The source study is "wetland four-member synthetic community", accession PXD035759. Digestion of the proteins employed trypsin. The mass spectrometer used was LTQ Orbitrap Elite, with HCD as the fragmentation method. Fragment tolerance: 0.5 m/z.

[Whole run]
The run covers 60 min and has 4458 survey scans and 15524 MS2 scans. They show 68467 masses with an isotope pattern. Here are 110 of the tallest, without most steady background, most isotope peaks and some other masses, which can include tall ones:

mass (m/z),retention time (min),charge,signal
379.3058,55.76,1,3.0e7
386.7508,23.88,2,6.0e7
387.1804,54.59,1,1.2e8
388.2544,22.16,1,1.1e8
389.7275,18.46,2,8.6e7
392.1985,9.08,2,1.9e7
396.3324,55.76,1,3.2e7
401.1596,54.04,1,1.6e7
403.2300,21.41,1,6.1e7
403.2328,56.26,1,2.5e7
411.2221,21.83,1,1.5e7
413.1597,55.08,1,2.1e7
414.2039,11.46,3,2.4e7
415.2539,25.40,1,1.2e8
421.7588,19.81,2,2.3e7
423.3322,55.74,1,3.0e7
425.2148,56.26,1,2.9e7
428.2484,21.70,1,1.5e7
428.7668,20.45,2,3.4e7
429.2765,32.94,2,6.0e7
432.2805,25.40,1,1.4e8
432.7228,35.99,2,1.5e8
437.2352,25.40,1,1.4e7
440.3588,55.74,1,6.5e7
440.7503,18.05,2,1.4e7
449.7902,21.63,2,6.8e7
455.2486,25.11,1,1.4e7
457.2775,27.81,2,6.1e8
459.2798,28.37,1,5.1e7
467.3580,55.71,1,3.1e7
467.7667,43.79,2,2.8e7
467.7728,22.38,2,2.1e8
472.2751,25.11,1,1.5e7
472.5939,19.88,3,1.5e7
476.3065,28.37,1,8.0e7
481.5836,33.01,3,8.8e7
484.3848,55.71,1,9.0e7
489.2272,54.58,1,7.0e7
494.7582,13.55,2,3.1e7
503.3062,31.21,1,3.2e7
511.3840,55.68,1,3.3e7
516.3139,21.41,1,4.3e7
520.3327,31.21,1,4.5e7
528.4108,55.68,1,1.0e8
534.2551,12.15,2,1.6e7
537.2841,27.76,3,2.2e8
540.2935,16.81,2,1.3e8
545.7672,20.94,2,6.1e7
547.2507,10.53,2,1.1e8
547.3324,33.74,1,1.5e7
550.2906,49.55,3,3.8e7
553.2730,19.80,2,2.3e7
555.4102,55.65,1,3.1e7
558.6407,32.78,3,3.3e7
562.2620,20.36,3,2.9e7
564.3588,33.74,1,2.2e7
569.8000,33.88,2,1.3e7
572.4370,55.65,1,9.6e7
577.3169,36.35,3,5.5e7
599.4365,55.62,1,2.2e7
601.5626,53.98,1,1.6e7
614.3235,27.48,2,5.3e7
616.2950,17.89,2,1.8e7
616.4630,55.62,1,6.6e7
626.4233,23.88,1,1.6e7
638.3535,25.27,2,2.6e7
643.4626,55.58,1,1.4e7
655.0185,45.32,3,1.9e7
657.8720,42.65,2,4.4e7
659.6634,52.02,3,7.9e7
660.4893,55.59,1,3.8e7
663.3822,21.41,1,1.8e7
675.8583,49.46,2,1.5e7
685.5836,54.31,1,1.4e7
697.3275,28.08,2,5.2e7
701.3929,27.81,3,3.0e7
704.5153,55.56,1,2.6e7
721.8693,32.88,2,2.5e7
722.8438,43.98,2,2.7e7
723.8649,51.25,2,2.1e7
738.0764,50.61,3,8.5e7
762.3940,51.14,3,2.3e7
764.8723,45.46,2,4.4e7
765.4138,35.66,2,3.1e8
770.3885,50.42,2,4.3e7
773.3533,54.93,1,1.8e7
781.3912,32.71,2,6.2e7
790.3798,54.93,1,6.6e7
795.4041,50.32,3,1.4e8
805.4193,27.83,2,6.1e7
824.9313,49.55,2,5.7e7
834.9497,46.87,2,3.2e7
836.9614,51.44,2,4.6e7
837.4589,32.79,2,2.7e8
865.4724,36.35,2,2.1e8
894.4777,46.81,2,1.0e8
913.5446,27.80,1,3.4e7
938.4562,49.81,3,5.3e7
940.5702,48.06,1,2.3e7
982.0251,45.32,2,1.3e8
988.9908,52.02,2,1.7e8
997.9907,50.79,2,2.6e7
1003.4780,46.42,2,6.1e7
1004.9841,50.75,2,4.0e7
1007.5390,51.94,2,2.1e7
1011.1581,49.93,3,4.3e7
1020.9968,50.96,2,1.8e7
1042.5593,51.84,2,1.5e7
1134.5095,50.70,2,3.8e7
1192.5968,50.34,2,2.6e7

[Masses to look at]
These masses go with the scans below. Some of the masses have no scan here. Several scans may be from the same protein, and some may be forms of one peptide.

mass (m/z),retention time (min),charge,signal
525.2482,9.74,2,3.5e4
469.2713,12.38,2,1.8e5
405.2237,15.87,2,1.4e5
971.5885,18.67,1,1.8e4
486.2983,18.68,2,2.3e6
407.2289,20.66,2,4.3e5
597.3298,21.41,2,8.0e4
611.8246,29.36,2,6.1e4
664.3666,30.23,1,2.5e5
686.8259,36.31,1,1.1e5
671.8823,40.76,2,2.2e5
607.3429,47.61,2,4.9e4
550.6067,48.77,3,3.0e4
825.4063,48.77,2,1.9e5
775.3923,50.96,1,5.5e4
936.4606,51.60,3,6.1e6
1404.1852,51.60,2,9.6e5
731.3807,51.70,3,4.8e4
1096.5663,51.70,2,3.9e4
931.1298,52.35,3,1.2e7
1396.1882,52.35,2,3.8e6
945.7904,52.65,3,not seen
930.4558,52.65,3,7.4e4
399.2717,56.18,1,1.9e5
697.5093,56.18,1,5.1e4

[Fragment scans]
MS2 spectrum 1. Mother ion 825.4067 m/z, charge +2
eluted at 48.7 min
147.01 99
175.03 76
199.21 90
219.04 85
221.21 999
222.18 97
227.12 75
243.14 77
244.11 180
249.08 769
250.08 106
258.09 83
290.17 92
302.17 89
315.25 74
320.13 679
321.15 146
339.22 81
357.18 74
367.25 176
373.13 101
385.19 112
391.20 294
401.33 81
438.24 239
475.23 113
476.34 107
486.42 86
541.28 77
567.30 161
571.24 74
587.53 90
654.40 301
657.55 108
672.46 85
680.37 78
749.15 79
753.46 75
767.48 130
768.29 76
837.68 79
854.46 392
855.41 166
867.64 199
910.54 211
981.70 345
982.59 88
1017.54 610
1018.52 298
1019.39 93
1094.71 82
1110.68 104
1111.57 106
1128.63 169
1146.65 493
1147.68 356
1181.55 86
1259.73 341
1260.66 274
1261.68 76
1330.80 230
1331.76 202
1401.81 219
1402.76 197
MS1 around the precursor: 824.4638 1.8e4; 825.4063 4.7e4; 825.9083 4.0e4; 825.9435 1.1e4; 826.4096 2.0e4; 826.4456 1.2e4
Hits:
- TFAALEYSLSEAGYK | firm
Protein: Tritium exchange subunit (Ccel_1188, B8I045)
Fragment assignments:
  147.01 y1
  367.25 y3
  438.24 y4
  567.30 y5
  654.40 y6
  767.48 y7
  854.46 y8
  1017.54 y9
  1146.65 y10
  1259.73 y11
  1330.80 y12
  1401.81 y13
  249.08 b2
  320.13 b3
  391.20 b4
  1128.63 y10-H2O
  302.17 b3-H2O
  486.42 b5-H2O
  221.21 a2
  768.29 y7 M+1
  855.41 y8 M+1
  1018.52 y9 M+1
  1147.68 y10 M+1
  1260.66 y11 M+1
  1331.76 y12 M+1
  1402.76 y13 M+1

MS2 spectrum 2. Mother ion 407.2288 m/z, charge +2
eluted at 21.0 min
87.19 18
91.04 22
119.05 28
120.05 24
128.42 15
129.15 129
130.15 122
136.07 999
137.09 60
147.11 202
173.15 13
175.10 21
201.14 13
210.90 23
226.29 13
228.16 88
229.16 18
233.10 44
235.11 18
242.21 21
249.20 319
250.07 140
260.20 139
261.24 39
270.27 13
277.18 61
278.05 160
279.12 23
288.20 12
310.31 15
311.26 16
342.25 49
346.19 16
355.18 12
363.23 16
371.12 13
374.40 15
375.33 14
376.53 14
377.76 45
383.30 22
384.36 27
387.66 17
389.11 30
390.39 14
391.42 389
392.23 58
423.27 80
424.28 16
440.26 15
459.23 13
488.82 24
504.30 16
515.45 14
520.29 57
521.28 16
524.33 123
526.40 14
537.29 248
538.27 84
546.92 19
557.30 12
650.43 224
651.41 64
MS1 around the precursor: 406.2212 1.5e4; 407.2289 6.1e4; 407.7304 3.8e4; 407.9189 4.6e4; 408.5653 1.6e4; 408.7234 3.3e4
Hits: unknown

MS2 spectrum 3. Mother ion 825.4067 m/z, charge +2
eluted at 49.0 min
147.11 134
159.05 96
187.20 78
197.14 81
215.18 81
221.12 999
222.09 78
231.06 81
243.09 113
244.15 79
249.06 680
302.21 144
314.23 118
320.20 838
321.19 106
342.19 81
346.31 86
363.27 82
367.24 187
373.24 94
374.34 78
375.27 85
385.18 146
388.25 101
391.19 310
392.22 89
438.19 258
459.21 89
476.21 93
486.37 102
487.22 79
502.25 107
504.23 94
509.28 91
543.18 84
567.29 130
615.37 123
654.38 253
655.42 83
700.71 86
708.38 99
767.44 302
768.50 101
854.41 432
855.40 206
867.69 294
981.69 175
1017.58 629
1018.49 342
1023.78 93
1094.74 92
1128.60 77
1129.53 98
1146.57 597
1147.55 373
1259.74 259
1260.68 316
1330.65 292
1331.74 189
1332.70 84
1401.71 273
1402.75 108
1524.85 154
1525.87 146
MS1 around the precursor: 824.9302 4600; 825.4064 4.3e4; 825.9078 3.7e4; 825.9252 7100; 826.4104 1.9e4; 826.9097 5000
The same precursor as scan 1 and at about the same time. Recurring here: that scan's y6, y7, y8, y9, y10, y11, y12 and y13.
Hits:
- TFAALEYSLSEAGYK | firm
Protein: Tritium exchange subunit (Ccel_1188, B8I045)
Fragment assignments:
  147.11 y1
  367.24 y3
  438.19 y4
  567.29 y5
  654.38 y6
  767.44 y7
  854.41 y8
  1017.58 y9
  509.28 y9++
  1146.57 y10
  1259.74 y11
  1330.65 y12
  1401.71 y13
  249.06 b2
  320.20 b3
  391.19 b4
  504.23 b5
  375.27 y7-H2O++
  1128.60 y10-H2O
  1129.53 y10-NH3
  231.06 b2-H2O
  302.21 b3-H2O
  373.24 b4-H2O
  486.37 b5-H2O
  615.37 b6-H2O
  221.12 a2
  363.27 a4
  392.22 b4 M+1
  655.42 y6 M+1
  768.50 y7 M+1
  855.40 y8 M+1
  1018.49 y9 M+1
  1147.55 y10 M+1
  1331.74 y12 M+1
  1402.75 y13 M+1

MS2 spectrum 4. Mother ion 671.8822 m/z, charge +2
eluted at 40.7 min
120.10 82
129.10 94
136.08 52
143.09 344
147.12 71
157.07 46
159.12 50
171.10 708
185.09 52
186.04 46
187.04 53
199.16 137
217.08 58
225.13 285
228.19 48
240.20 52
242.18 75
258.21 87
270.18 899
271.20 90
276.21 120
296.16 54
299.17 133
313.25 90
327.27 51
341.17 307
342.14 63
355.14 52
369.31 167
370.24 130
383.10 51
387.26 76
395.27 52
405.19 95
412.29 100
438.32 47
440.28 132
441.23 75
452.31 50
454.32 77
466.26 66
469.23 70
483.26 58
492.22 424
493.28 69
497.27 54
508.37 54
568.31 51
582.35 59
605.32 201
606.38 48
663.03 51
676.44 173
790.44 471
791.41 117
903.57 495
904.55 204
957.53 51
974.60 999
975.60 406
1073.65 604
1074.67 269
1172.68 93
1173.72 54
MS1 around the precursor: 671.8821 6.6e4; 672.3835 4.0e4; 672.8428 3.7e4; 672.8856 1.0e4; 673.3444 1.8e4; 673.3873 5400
Hits:
- GLVVALNAISEQ(deam)K | firm
Protein: Large ribosomal subunit protein uL10 (rplJ, B8I5N0)
Fragment assignments:
  147.12 y1
  276.21 y2
  405.19 y3
  492.22 y4
  605.32 y5
  676.44 y6
  790.44 y7
  903.57 y8
  452.31 y8++
  974.60 y9
  1073.65 y10
  1172.68 y11
  171.10 b2
  270.18 b3
  369.31 b4
  440.28 b5
  129.10 y1-H2O
  258.21 y2-H2O
  387.26 y3-H2O
  957.53 y9-NH3
  143.09 a2
  242.18 a3
  412.29 a5
  663.03 precursor-H2O++
  493.28 y4 M+1
  606.38 y5 M+1
  791.41 y7 M+1
  904.55 y8 M+1
  975.60 y9 M+1
  1074.67 y10 M+1
  1173.72 y11 M+1

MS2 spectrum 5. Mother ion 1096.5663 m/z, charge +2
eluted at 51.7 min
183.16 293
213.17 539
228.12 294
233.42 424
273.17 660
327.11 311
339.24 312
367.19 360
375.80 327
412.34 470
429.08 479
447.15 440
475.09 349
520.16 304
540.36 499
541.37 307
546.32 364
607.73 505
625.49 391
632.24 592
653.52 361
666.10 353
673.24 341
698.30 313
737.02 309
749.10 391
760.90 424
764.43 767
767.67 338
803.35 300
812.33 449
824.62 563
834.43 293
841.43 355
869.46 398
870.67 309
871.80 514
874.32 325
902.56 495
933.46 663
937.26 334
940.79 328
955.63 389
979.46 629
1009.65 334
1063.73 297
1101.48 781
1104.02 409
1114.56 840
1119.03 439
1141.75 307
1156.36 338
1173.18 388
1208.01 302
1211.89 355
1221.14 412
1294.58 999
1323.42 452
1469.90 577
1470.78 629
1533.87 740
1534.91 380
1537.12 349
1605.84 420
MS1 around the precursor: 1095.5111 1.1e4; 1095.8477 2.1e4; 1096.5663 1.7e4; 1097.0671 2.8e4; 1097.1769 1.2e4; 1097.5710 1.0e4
Hits:
- VLGGFNAPISGFVNVLNGNM(ox)R | good
Protein: Large ribosomal subunit protein uL10 (rplJ, B8I5N0)
Fragment assignments:
  933.46 y8
  1323.42 y12
  1533.87 y14
  767.67 y14++
  213.17 b2
  327.11 b4
  869.46 b9
  1534.91 y14 M+1

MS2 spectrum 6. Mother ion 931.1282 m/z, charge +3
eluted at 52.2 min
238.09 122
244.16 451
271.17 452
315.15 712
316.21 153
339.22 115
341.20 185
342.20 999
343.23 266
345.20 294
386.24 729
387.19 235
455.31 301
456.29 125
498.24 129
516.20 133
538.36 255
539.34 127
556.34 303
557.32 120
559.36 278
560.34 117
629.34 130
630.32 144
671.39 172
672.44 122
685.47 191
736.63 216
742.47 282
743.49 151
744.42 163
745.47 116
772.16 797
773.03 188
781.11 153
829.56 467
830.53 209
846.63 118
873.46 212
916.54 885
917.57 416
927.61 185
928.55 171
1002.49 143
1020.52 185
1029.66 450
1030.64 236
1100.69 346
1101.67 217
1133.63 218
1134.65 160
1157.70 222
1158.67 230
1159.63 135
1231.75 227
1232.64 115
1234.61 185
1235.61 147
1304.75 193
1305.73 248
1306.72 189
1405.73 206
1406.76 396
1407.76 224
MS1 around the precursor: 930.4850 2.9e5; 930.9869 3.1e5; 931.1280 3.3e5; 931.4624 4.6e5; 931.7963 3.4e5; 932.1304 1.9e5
Hits:
- ESGLELDEFLTGPTAMAISSADAVAPAK | firm
Protein: Large ribosomal subunit protein uL10 (rplJ, B8I5N0)
Fragment assignments:
  315.15 y3
  386.24 y4
  556.34 y6
  671.39 y7
  742.47 y8
  829.56 y9
  916.54 y10
  1029.66 y11
  1100.69 y12
  1231.75 y13
  516.20 b5
  629.34 b6
  744.42 b7
  873.46 b8
  1020.52 b9
  1133.63 b10
  1234.61 b11
  781.11 b15++
  846.63 b16++
  538.36 y6-H2O
  498.24 b5-H2O
  1002.49 b9-H2O
  736.63 b14-H2O++
  772.16 b15-H2O++
  557.32 y6 M+1
  743.49 y8 M+1
  830.53 y9 M+1
  917.57 y10 M+1
  1030.64 y11 M+1
  1101.67 y12 M+1
  1134.65 b10 M+1
  1232.64 y13 M+1
  1235.61 b11 M+1

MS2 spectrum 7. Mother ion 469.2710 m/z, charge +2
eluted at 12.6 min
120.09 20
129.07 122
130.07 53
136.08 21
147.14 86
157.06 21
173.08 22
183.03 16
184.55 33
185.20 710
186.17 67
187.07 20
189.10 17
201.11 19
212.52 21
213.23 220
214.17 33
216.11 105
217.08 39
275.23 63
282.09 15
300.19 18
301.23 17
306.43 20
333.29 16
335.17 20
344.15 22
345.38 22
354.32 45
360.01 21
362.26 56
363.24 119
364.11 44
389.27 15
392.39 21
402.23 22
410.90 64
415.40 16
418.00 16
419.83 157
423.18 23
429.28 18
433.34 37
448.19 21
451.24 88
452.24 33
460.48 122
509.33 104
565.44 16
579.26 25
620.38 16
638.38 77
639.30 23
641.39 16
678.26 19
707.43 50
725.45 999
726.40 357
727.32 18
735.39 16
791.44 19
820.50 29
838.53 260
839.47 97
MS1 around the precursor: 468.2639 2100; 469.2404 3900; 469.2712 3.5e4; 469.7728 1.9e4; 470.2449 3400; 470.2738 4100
Hits:
- VLSEFSKK | firm
Protein: Large ribosomal subunit protein uL10 (rplJ, B8I5N0)
Fragment assignments:
  147.14 y1
  275.23 y2
  362.26 y3
  509.33 y4
  638.38 y5
  725.45 y6
  363.24 y6++
  838.53 y7
  419.83 y7++
  213.23 b2
  429.28 b4
  791.44 b7
  129.07 y1-H2O
  707.43 y6-H2O
  820.50 y7-H2O
  185.20 a2
  460.48 precursor-H2O++
  120.09 Imm-F
  639.30 y5 M+1
  726.40 y6 M+1
  839.47 y7 M+1

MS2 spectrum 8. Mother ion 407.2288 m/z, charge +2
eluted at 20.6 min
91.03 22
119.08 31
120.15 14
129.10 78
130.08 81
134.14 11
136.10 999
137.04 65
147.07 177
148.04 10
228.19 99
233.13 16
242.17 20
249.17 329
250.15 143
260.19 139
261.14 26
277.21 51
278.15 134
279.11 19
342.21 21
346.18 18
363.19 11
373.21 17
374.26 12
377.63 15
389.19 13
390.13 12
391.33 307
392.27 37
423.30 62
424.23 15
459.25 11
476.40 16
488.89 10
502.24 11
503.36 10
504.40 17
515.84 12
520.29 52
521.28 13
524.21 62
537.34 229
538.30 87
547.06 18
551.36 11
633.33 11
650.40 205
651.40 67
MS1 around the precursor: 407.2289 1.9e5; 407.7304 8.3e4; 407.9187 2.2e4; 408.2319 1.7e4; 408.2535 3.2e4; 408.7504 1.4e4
Hits:
- TFAAYLK | tentative
Protein: ISDvu5, transposase (DVU_2017, Q72AH7, Nitratidesulfovibrio vulgaris), if the peptide is right
Fragment assignments:
  147.07 y1
  260.19 y2
  423.30 y3
  249.17 b2
  391.33 b4
  129.10 y1-H2O
  130.08 y1-NH3
  136.10 Imm-Y
  392.27 b4 M+1
  424.23 y3 M+1

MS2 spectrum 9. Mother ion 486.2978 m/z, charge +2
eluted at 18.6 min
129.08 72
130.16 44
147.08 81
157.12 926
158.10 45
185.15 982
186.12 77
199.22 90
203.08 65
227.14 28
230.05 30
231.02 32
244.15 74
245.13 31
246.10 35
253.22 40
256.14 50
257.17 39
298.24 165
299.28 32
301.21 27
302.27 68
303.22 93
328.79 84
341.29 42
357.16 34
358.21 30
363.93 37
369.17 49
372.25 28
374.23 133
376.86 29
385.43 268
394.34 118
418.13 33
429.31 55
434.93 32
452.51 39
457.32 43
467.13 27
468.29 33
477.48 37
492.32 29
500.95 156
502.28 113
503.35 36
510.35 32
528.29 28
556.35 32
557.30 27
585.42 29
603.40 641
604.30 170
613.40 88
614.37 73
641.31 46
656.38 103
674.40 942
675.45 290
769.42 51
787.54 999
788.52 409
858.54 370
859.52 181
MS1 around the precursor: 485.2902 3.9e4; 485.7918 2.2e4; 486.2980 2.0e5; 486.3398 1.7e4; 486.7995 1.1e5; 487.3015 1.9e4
Hits:
- LALATQAGVK | firm
Protein: Tritium exchange subunit (Ccel_1188, B8I045)
Fragment assignments:
  147.08 y1
  303.22 y3
  374.23 y4
  502.28 y5
  603.40 y6
  674.40 y7
  787.54 y8
  394.34 y8++
  858.54 y9
  185.15 b2
  298.24 b3
  369.17 b4
  129.08 y1-H2O
  585.42 y6-H2O
  656.38 y7-H2O
  328.79 y7-H2O++
  769.42 y8-H2O
  385.43 y8-H2O++
  157.12 a2
  341.29 a4
  503.35 y5 M+1
  604.30 y6 M+1
  675.45 y7 M+1
  788.52 y8 M+1
  859.52 y9 M+1

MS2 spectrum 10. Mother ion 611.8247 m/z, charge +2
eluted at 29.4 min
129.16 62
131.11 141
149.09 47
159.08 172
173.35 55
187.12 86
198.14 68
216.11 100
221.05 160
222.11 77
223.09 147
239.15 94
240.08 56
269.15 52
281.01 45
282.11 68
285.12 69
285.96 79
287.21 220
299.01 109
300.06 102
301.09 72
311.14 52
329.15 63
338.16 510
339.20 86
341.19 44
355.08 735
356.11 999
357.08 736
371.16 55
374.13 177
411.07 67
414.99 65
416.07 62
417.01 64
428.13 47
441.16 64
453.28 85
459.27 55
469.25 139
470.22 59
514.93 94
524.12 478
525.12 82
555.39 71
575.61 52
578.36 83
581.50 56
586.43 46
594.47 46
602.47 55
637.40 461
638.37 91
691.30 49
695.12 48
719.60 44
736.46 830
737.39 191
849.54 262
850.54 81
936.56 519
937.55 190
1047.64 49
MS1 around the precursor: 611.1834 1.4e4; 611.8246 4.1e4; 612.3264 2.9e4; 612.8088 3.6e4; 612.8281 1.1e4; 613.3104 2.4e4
Hits:
- SAQSIVLADYR | firm
Protein: Large ribosomal subunit protein uL10 (rplJ, B8I5N0)
Fragment assignments:
  338.16 y2
  453.28 y3
  637.40 y5
  736.46 y6
  849.54 y7
  936.56 y8
  159.08 b2
  287.21 b3
  374.13 b4
  586.43 b6
  1047.64 y9-NH3
  269.15 b3-H2O
  356.11 b4-H2O
  469.25 b5-H2O
  131.11 a2
  459.27 a5
  524.12 y4 or y9-H2O++
  638.37 y5 M+1
  737.39 y6 M+1
  850.54 y7 M+1
  937.55 y8 M+1

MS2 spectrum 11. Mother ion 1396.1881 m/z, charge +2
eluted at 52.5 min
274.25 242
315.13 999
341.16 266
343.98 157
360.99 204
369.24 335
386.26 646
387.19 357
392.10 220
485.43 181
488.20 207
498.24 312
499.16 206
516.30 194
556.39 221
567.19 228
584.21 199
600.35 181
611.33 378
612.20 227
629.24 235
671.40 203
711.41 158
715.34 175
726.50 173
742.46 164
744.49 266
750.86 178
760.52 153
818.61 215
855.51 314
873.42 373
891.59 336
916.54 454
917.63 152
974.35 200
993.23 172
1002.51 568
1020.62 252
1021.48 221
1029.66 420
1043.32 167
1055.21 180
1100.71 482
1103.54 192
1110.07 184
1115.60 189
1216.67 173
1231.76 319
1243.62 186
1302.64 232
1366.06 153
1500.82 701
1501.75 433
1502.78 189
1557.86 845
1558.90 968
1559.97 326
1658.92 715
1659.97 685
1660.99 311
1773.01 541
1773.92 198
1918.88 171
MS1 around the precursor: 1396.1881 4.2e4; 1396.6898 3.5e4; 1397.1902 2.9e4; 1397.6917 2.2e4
The same neutral mass as scan 6, at another charge and at about the same time. Recurring here: that scan's y4, y6, y7, y8, y10, y11, y12 and y13.
Hits:
- ESGLELDEFLTGPTAMAISSADAVAPAK | firm
Protein: Large ribosomal subunit protein uL10 (rplJ, B8I5N0)
Fragment assignments:
  315.13 y3
  386.26 y4
  485.43 y5
  556.39 y6
  671.40 y7
  742.46 y8
  916.54 y10
  1029.66 y11
  1100.71 y12
  1231.76 y13
  1302.64 y14
  1500.82 y16
  750.86 y16++
  1557.86 y17
  1658.92 y18
  274.25 b3
  516.30 b5
  629.24 b6
  744.49 b7
  873.42 b8
  1020.62 b9
  369.24 b4-H2O
  498.24 b5-H2O
  611.33 b6-H2O
  726.50 b7-H2O
  855.51 b8-H2O
  1002.51 b9-H2O
  1115.60 b10-H2O
  1216.67 b11-H2O
  488.20 a5
  917.63 y10 M+1
  1501.75 y16 M+1
  1558.90 y17 M+1
  1659.97 y18 M+1

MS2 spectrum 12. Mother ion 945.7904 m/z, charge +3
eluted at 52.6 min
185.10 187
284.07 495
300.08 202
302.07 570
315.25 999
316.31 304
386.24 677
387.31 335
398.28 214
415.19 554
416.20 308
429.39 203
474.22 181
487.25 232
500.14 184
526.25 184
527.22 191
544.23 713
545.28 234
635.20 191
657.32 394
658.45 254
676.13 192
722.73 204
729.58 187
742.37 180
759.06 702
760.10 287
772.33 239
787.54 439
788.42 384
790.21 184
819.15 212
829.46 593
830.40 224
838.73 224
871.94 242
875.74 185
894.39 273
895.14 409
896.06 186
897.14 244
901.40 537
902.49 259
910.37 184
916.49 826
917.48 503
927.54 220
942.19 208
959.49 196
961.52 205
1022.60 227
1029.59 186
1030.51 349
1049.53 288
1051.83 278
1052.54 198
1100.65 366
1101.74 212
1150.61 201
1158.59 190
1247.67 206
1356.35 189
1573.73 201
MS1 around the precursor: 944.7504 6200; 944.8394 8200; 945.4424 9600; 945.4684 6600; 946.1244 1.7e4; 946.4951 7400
Compared with scan 6, this peptide measures about 43.99 Da heavier. The peaks in common include that scan's y3, y4, y8, y9, y10, y11 and y12.
Hits:
- (fo)-ESGLELDEFLTGPTAM(ox)AISSADAVAPAK | good
Protein: Large ribosomal subunit protein uL10 (rplJ, B8I5N0)
Fragment assignments:
  315.25 y3
  386.24 y4
  742.37 y8
  829.46 y9
  916.49 y10
  1029.59 y11
  1100.65 y12
  1247.67 y13
  759.06 y16++
  1573.73 y17
  787.54 y17++
  894.39 y19++
  302.07 b3
  415.19 b4
  544.23 b5
  657.32 b6
  772.33 b7
  901.40 b8
  284.07 b3-H2O
  526.25 b5-H2O
  1030.51 b9-H2O
  545.28 b5 M+1
  830.40 y9 M+1
  902.49 b8 M+1
  917.48 y10 M+1
  1101.74 y12 M+1

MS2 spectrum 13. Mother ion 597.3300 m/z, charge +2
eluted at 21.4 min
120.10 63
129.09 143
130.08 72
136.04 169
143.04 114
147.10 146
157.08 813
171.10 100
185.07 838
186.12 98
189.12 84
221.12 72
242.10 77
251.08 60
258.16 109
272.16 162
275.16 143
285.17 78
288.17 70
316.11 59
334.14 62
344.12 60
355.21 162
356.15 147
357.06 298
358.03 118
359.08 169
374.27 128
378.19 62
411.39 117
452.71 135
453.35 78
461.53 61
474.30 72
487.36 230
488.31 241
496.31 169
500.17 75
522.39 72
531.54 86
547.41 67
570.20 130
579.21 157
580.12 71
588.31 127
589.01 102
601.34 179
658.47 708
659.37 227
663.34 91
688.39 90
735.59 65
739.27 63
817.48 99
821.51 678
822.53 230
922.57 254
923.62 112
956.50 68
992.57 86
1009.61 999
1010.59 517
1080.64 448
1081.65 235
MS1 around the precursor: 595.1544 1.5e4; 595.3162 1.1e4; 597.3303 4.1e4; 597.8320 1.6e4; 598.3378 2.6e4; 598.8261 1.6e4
Hits:
- IASTYGLNVQK | firm
Protein: Tritium exchange subunit (Ccel_1188, B8I045)
Fragment assignments:
  147.10 y1
  275.16 y2
  374.27 y3
  488.31 y4
  601.34 y5
  658.47 y6
  821.51 y7
  411.39 y7++
  922.57 y8
  1009.61 y9
  1080.64 y10
  185.07 b2
  272.16 b3
  129.09 y1-H2O
  258.16 y2-NH3
  992.57 y9-NH3
  355.21 b4-H2O
  688.39 b7-H2O
  157.08 a2
  588.31 precursor-H2O++
  136.04 Imm-Y
  659.37 y6 M+1
  822.53 y7 M+1
  923.62 y8 M+1
  1010.59 y9 M+1
  1081.65 y10 M+1

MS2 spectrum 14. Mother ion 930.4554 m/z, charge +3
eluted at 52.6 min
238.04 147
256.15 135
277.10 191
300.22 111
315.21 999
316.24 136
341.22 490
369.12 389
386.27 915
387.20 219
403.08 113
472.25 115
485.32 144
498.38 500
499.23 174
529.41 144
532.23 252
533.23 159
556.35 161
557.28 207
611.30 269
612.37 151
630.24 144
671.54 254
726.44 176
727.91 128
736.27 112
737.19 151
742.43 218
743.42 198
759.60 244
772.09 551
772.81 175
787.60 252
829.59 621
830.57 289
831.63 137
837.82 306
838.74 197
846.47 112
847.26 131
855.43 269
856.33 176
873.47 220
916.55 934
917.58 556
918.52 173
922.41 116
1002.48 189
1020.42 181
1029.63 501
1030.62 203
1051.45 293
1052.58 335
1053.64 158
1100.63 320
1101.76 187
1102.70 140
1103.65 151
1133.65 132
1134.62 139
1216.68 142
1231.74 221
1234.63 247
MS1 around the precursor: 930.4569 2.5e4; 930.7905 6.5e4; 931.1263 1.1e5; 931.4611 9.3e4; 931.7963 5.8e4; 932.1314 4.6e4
Hits: none found

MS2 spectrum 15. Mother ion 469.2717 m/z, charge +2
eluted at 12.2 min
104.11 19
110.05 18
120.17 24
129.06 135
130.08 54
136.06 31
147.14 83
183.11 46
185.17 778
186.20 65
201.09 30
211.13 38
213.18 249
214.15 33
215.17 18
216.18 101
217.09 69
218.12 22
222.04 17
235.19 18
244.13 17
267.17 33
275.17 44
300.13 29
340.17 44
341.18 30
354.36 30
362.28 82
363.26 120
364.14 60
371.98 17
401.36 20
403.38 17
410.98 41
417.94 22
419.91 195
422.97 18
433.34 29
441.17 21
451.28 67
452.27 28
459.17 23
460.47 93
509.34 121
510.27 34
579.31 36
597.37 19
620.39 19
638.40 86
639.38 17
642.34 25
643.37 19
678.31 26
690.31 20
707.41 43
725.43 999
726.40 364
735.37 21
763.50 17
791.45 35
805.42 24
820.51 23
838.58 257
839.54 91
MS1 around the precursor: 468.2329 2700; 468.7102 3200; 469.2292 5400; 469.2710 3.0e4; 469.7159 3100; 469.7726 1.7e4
Same precursor as scan 7 and at about the same time. The peaks in common include that scan's y2, y3, y4, y5, y6, y6++, y7 and y7++.
Hits:
- VLSEFSKK | firm
Protein: Large ribosomal subunit protein uL10 (rplJ, B8I5N0)
Fragment assignments:
  147.14 y1
  275.17 y2
  362.28 y3
  509.34 y4
  638.40 y5
  725.43 y6
  363.26 y6++
  838.58 y7
  419.91 y7++
  213.18 b2
  300.13 b3
  791.45 b7
  129.06 y1-H2O
  707.41 y6-H2O
  820.51 y7-H2O
  185.17 a2
  460.47 precursor-H2O++
  120.17 Imm-F
  510.27 y4 M+1
  639.38 y5 M+1
  726.40 y6 M+1
  839.54 y7 M+1

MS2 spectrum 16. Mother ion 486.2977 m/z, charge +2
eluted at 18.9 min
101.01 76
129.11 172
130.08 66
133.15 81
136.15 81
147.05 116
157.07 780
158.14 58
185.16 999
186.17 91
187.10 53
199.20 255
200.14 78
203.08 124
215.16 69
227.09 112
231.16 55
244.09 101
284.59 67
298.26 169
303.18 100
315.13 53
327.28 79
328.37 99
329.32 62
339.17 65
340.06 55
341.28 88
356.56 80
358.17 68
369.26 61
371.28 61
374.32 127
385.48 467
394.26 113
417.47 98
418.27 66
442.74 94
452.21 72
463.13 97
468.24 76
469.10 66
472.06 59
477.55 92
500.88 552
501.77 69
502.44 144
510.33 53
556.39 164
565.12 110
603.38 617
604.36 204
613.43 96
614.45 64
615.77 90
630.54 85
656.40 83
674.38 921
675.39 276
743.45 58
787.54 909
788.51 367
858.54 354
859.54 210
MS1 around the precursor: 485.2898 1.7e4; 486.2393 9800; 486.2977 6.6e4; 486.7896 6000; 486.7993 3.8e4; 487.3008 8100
The same precursor as scan 9 and at about the same time. Recurring here: scan 9's y3, y4, y5, y6, y7, y8, y8++ and y9.
Hits:
- LALATQAGVK | firm
Protein: Tritium exchange subunit (Ccel_1188, B8I045)
Fragment assignments:
  147.05 y1
  303.18 y3
  374.32 y4
  502.44 y5
  603.38 y6
  674.38 y7
  787.54 y8
  394.26 y8++
  858.54 y9
  185.16 b2
  298.26 b3
  369.26 b4
  129.11 y1-H2O
  656.40 y7-H2O
  157.07 a2
  341.28 a4
  477.55 precursor-H2O++
  604.36 y6 M+1
  675.39 y7 M+1
  788.51 y8 M+1
  859.54 y9 M+1

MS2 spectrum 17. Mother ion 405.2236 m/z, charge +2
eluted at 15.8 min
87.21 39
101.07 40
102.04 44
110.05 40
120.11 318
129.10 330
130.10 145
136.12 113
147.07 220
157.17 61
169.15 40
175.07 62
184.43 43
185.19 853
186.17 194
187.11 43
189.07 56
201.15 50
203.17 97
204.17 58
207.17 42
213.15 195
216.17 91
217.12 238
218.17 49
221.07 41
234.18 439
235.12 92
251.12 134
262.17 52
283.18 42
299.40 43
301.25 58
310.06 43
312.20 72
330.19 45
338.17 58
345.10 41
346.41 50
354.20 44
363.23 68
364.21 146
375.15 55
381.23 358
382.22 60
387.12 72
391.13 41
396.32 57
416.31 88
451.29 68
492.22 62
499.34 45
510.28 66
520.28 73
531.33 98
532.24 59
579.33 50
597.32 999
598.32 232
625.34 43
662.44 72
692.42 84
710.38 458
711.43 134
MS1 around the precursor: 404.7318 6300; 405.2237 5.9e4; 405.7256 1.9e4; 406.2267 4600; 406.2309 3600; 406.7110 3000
Against scan 7, the neutral mass is about 128.09 Da lighter. Shared peaks include that scan's b2 and y1. Shifted by that mass: that scan's y3 to 234.18 (y2 here), y4 to 381.23 (y3 here), y5 to 510.28 (y4 here), y6 to 597.32 (y5 here), y7 to 710.38 (y6 here).
Hits:
- VLSEFSK | firm
Protein: Large ribosomal subunit protein uL10 (rplJ, B8I5N0)
Fragment assignments:
  147.07 y1
  234.18 y2
  381.23 y3
  510.28 y4
  597.32 y5
  710.38 y6
  213.15 b2
  129.10 y1-H2O
  216.17 y2-H2O
  217.12 y2-NH3
  363.23 y3-H2O
  364.21 y3-NH3
  492.22 y4-H2O
  579.33 y5-H2O
  692.42 y6-H2O
  185.19 a2
  120.11 Imm-F
  382.22 y3 M+1
  598.32 y5 M+1
  711.43 y6 M+1

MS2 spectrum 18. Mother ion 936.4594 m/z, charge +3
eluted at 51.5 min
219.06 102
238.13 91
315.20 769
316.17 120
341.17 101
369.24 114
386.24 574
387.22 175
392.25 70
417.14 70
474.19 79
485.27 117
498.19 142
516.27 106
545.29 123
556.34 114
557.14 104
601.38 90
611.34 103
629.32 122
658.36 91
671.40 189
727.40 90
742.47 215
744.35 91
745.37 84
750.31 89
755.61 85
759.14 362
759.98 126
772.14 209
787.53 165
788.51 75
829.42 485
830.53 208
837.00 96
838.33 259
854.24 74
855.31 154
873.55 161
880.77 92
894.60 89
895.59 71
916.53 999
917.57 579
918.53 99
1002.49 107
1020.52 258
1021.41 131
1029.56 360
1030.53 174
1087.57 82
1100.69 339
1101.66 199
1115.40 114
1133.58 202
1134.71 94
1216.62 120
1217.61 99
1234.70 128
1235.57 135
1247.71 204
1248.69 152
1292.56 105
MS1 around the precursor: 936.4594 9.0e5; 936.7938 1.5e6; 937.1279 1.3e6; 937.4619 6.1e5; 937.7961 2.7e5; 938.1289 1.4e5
Against scan 6, the neutral mass is about 15.99 Da heavier. The peaks in common include scan 6's y4, y6, y7, y8, y9, y10, y11 and y12. Moved by the same mass, divided by the ion's charge: that scan's b16++ to 854.24, y13 to 1247.71.
Hits:
- ESGLELDEFLTGPTAM(ox)AISSADAVAPAK | firm
Protein: Large ribosomal subunit protein uL10 (rplJ, B8I5N0)
Fragment assignments:
  315.20 y3
  386.24 y4
  485.27 y5
  556.34 y6
  671.40 y7
  742.47 y8
  829.42 y9
  916.53 y10
  1029.56 y11
  1100.69 y12
  1247.71 y13
  759.14 y16++
  787.53 y17++
  894.60 y19++
  516.27 b5
  629.32 b6
  744.35 b7
  873.55 b8
  1020.52 b9
  1133.58 b10
  1234.70 b11
  854.24 b16++
  498.19 b5-H2O
  611.34 b6-H2O
  855.31 b8-H2O
  1002.49 b9-H2O
  1216.62 b11-H2O
  772.14 b15-H2O++
  601.38 a6
  369.24 b4-H2O or y4-NH3
  830.53 y9 M+1
  917.57 y10 M+1
  1021.41 b9 M+1
  1030.53 y11 M+1
  1101.66 y12 M+1
  1134.71 b10 M+1
  1217.61 b11-H2O M+1
  1248.69 y13 M+1

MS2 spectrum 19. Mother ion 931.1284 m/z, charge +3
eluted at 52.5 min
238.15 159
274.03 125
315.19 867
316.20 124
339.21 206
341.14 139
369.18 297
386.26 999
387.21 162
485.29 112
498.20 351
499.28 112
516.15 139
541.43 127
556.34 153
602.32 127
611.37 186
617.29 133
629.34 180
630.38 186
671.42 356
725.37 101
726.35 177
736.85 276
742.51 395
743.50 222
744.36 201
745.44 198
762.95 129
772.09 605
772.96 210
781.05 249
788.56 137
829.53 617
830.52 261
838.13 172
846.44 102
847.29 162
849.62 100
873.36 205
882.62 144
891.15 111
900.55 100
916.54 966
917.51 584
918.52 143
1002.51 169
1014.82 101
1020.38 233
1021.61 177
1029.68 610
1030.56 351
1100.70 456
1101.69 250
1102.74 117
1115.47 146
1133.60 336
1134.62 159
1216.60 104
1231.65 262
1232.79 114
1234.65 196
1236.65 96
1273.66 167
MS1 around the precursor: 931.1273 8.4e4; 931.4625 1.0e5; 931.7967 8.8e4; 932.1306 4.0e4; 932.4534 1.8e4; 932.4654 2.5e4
The same precursor as scan 6 and at about the same time. Recurring here: that scan's y6, y7, y8, y9, y10, y11, y12 and y13.
Hits:
- ESGLELDEFLTGPTAMAISSADAVAPAK | firm
Protein: Large ribosomal subunit protein uL10 (rplJ, B8I5N0)
Fragment assignments:
  315.19 y3
  386.26 y4
  485.29 y5
  556.34 y6
  671.42 y7
  742.51 y8
  829.53 y9
  916.54 y10
  1029.68 y11
  1100.70 y12
  1231.65 y13
  274.03 b3
  516.15 b5
  629.34 b6
  873.36 b8
  1020.38 b9
  1133.60 b10
  1234.65 b11
  781.05 b15++
  846.44 b16++
  498.20 b5-H2O
  611.37 b6-H2O
  726.35 b7-H2O
  1002.51 b9-H2O
  1115.47 b10-H2O
  1216.60 b11-H2O
  1273.66 b12-H2O
  772.09 b15-H2O++
  369.18 b4-H2O or y4-NH3
  499.28 b5-H2O M+1
  743.50 y8 M+1
  830.52 y9 M+1
  917.51 y10 M+1
  1030.56 y11 M+1
  1101.69 y12 M+1
  1134.62 b10 M+1
  1232.79 y13 M+1

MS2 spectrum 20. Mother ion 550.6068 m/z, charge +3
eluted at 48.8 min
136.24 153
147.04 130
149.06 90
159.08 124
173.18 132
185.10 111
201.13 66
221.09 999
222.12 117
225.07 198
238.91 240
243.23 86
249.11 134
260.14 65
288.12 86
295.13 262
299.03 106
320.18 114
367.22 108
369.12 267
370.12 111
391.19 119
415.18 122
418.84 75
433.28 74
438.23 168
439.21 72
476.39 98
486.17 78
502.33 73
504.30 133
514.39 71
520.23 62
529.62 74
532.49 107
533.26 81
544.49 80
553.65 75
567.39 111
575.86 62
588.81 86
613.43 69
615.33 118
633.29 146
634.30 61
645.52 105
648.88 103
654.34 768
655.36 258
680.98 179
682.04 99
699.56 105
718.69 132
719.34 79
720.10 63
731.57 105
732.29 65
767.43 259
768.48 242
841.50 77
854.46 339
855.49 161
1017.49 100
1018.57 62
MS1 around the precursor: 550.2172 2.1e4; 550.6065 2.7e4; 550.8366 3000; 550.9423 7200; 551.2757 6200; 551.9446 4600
The same neutral mass as scan 1, at another charge and at about the same time. Recurring here: that scan's y1, y3, y4, y5, y6, y7, y8 and y9.
Hits:
- TFAALEYSLSEAGYK | firm
Protein: Tritium exchange subunit (Ccel_1188, B8I045)
Fragment assignments:
  147.04 y1
  367.22 y3
  438.23 y4
  567.39 y5
  654.34 y6
  767.43 y7
  854.46 y8
  1017.49 y9
  249.11 b2
  320.18 b3
  391.19 b4
  504.30 b5
  633.29 b6
  418.84 y8-H2O++
  486.17 b5-H2O
  615.33 b6-H2O
  433.28 b8-H2O++
  221.09 a2
  634.30 b6 M+1
  655.36 y6 M+1
  855.49 y8 M+1
  1018.57 y9 M+1

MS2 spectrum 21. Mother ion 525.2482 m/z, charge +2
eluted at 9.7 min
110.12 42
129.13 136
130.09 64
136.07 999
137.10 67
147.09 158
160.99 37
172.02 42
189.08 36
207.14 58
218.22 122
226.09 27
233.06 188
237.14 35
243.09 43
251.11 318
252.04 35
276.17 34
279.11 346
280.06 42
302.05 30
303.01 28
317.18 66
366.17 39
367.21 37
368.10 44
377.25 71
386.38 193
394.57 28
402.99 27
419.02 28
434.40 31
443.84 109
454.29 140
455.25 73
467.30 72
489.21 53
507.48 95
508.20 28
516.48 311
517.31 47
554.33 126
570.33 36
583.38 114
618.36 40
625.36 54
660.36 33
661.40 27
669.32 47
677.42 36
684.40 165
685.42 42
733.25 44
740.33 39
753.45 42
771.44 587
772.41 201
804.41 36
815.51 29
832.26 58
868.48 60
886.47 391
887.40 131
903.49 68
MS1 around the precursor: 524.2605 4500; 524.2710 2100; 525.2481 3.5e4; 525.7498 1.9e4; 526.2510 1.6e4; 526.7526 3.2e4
Hits:
- YDSTEHVAK | firm
Protein: O-acetylhomoserine/O-acetylserine sulfhydrylase (Ccel_1962, B8I3G7)
Fragment assignments:
  147.09 y1
  218.22 y2
  317.18 y3
  454.29 y4
  583.38 y5
  684.40 y6
  771.44 y7
  386.38 y7++
  886.47 y8
  443.84 y8++
  279.11 b2
  366.17 b3
  467.30 b4
  733.25 b6
  903.49 b8
  129.13 y1-H2O
  753.45 y7-H2O
  868.48 y8-H2O
  251.11 a2
  804.41 a7
  516.48 precursor-H2O++
  110.12 Imm-H
  685.42 y6 M+1
  772.41 y7 M+1
  887.40 y8 M+1

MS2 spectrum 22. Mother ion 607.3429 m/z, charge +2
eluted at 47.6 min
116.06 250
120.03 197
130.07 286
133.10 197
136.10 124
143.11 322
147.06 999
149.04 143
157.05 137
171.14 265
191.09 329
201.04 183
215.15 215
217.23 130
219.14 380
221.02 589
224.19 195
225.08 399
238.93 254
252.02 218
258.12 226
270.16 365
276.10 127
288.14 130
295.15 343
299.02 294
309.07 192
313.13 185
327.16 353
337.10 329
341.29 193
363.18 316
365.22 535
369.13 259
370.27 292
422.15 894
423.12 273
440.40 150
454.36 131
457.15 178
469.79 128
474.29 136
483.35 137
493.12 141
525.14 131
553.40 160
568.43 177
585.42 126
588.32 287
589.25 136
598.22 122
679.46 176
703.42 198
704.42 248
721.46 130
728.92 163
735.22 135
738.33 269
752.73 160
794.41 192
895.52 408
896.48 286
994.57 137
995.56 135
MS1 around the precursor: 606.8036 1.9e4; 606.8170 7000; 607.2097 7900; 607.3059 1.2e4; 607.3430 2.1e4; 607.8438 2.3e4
Against scan 4, the neutral mass is about 129.08 Da lighter. Recurring here: scan 4's b2, b3, b4 and b5. Moved by the same mass: scan 4's y2 to 147.06 (y1 here), y3 to 276.10 (y2 here), y4 to 363.18 (y3 here).
Hits:
- GLVVALNAISEQ | firm
Protein: Large ribosomal subunit protein uL10 (rplJ, B8I5N0)
Fragment assignments:
  147.06 y1
  276.10 y2
  363.18 y3
  171.14 b2
  270.16 b3
  369.13 b4
  440.40 b5
  553.40 b6
  738.33 b8
  130.07 y1-NH3
  258.12 y2-H2O
  721.46 b8-NH3
  143.11 a2
  341.29 a4
  598.22 precursor-H2O++

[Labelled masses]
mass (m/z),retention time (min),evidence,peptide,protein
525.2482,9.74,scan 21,YDSTEHVAK,O-acetylhomoserine/O-acetylserine sulfhydrylase (B8I3G7)
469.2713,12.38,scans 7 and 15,VLSEFSKK,rplJ
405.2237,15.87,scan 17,VLSEFSK,rplJ
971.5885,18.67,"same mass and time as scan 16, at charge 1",LALATQAGVK,Tritium exchange subunit (B8I045)
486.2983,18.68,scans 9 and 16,LALATQAGVK,Tritium exchange subunit (B8I045)
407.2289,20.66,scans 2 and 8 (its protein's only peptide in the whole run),TFAAYLK (uncertain),"ISDvu5, transposase (Q72AH7), if the peptide is right (rests on one peptide)"
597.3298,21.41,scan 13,IASTYGLNVQK,Tritium exchange subunit (B8I045)
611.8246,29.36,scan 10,SAQSIVLADYR,rplJ
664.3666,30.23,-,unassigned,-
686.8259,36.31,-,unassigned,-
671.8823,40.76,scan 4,GLVVALNAISEQ(deam)K,rplJ
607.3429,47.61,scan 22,GLVVALNAISEQ,rplJ
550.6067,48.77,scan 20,TFAALEYSLSEAGYK,Tritium exchange subunit (B8I045)
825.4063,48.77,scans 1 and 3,TFAALEYSLSEAGYK,Tritium exchange subunit (B8I045)
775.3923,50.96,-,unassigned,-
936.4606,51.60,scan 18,ESGLELDEFLTGPTAM(ox)AISSADAVAPAK,rplJ
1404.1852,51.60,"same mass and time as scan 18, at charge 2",ESGLELDEFLTGPTAM(ox)AISSADAVAPAK,rplJ
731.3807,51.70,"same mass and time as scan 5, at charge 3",VLGGFNAPISGFVNVLNGNM(ox)R,rplJ
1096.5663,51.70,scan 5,VLGGFNAPISGFVNVLNGNM(ox)R,rplJ
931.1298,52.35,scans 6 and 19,ESGLELDEFLTGPTAMAISSADAVAPAK,rplJ
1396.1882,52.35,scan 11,ESGLELDEFLTGPTAMAISSADAVAPAK,rplJ
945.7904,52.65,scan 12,(fo)-ESGLELDEFLTGPTAM(ox)AISSADAVAPAK,rplJ
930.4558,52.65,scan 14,unassigned,-
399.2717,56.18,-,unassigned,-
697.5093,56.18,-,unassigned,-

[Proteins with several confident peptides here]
- Scans 1, 3, 9, 13, 16 and 20: 3 peptides of Tritium exchange subunit (Ccel_1188, B8I045). These scans cover residues 96-106, 274-283 and 354-368 of its 383 residues.
- Scans 4, 5, 6, 7, 10, 11, 12, 15, 17, 18, 19 and 22: 7 peptides of Large ribosomal subunit protein uL10 (rplJ, B8I5N0). These scans cover residues 23-33, 68-103 and 140-173 of its 176 residues.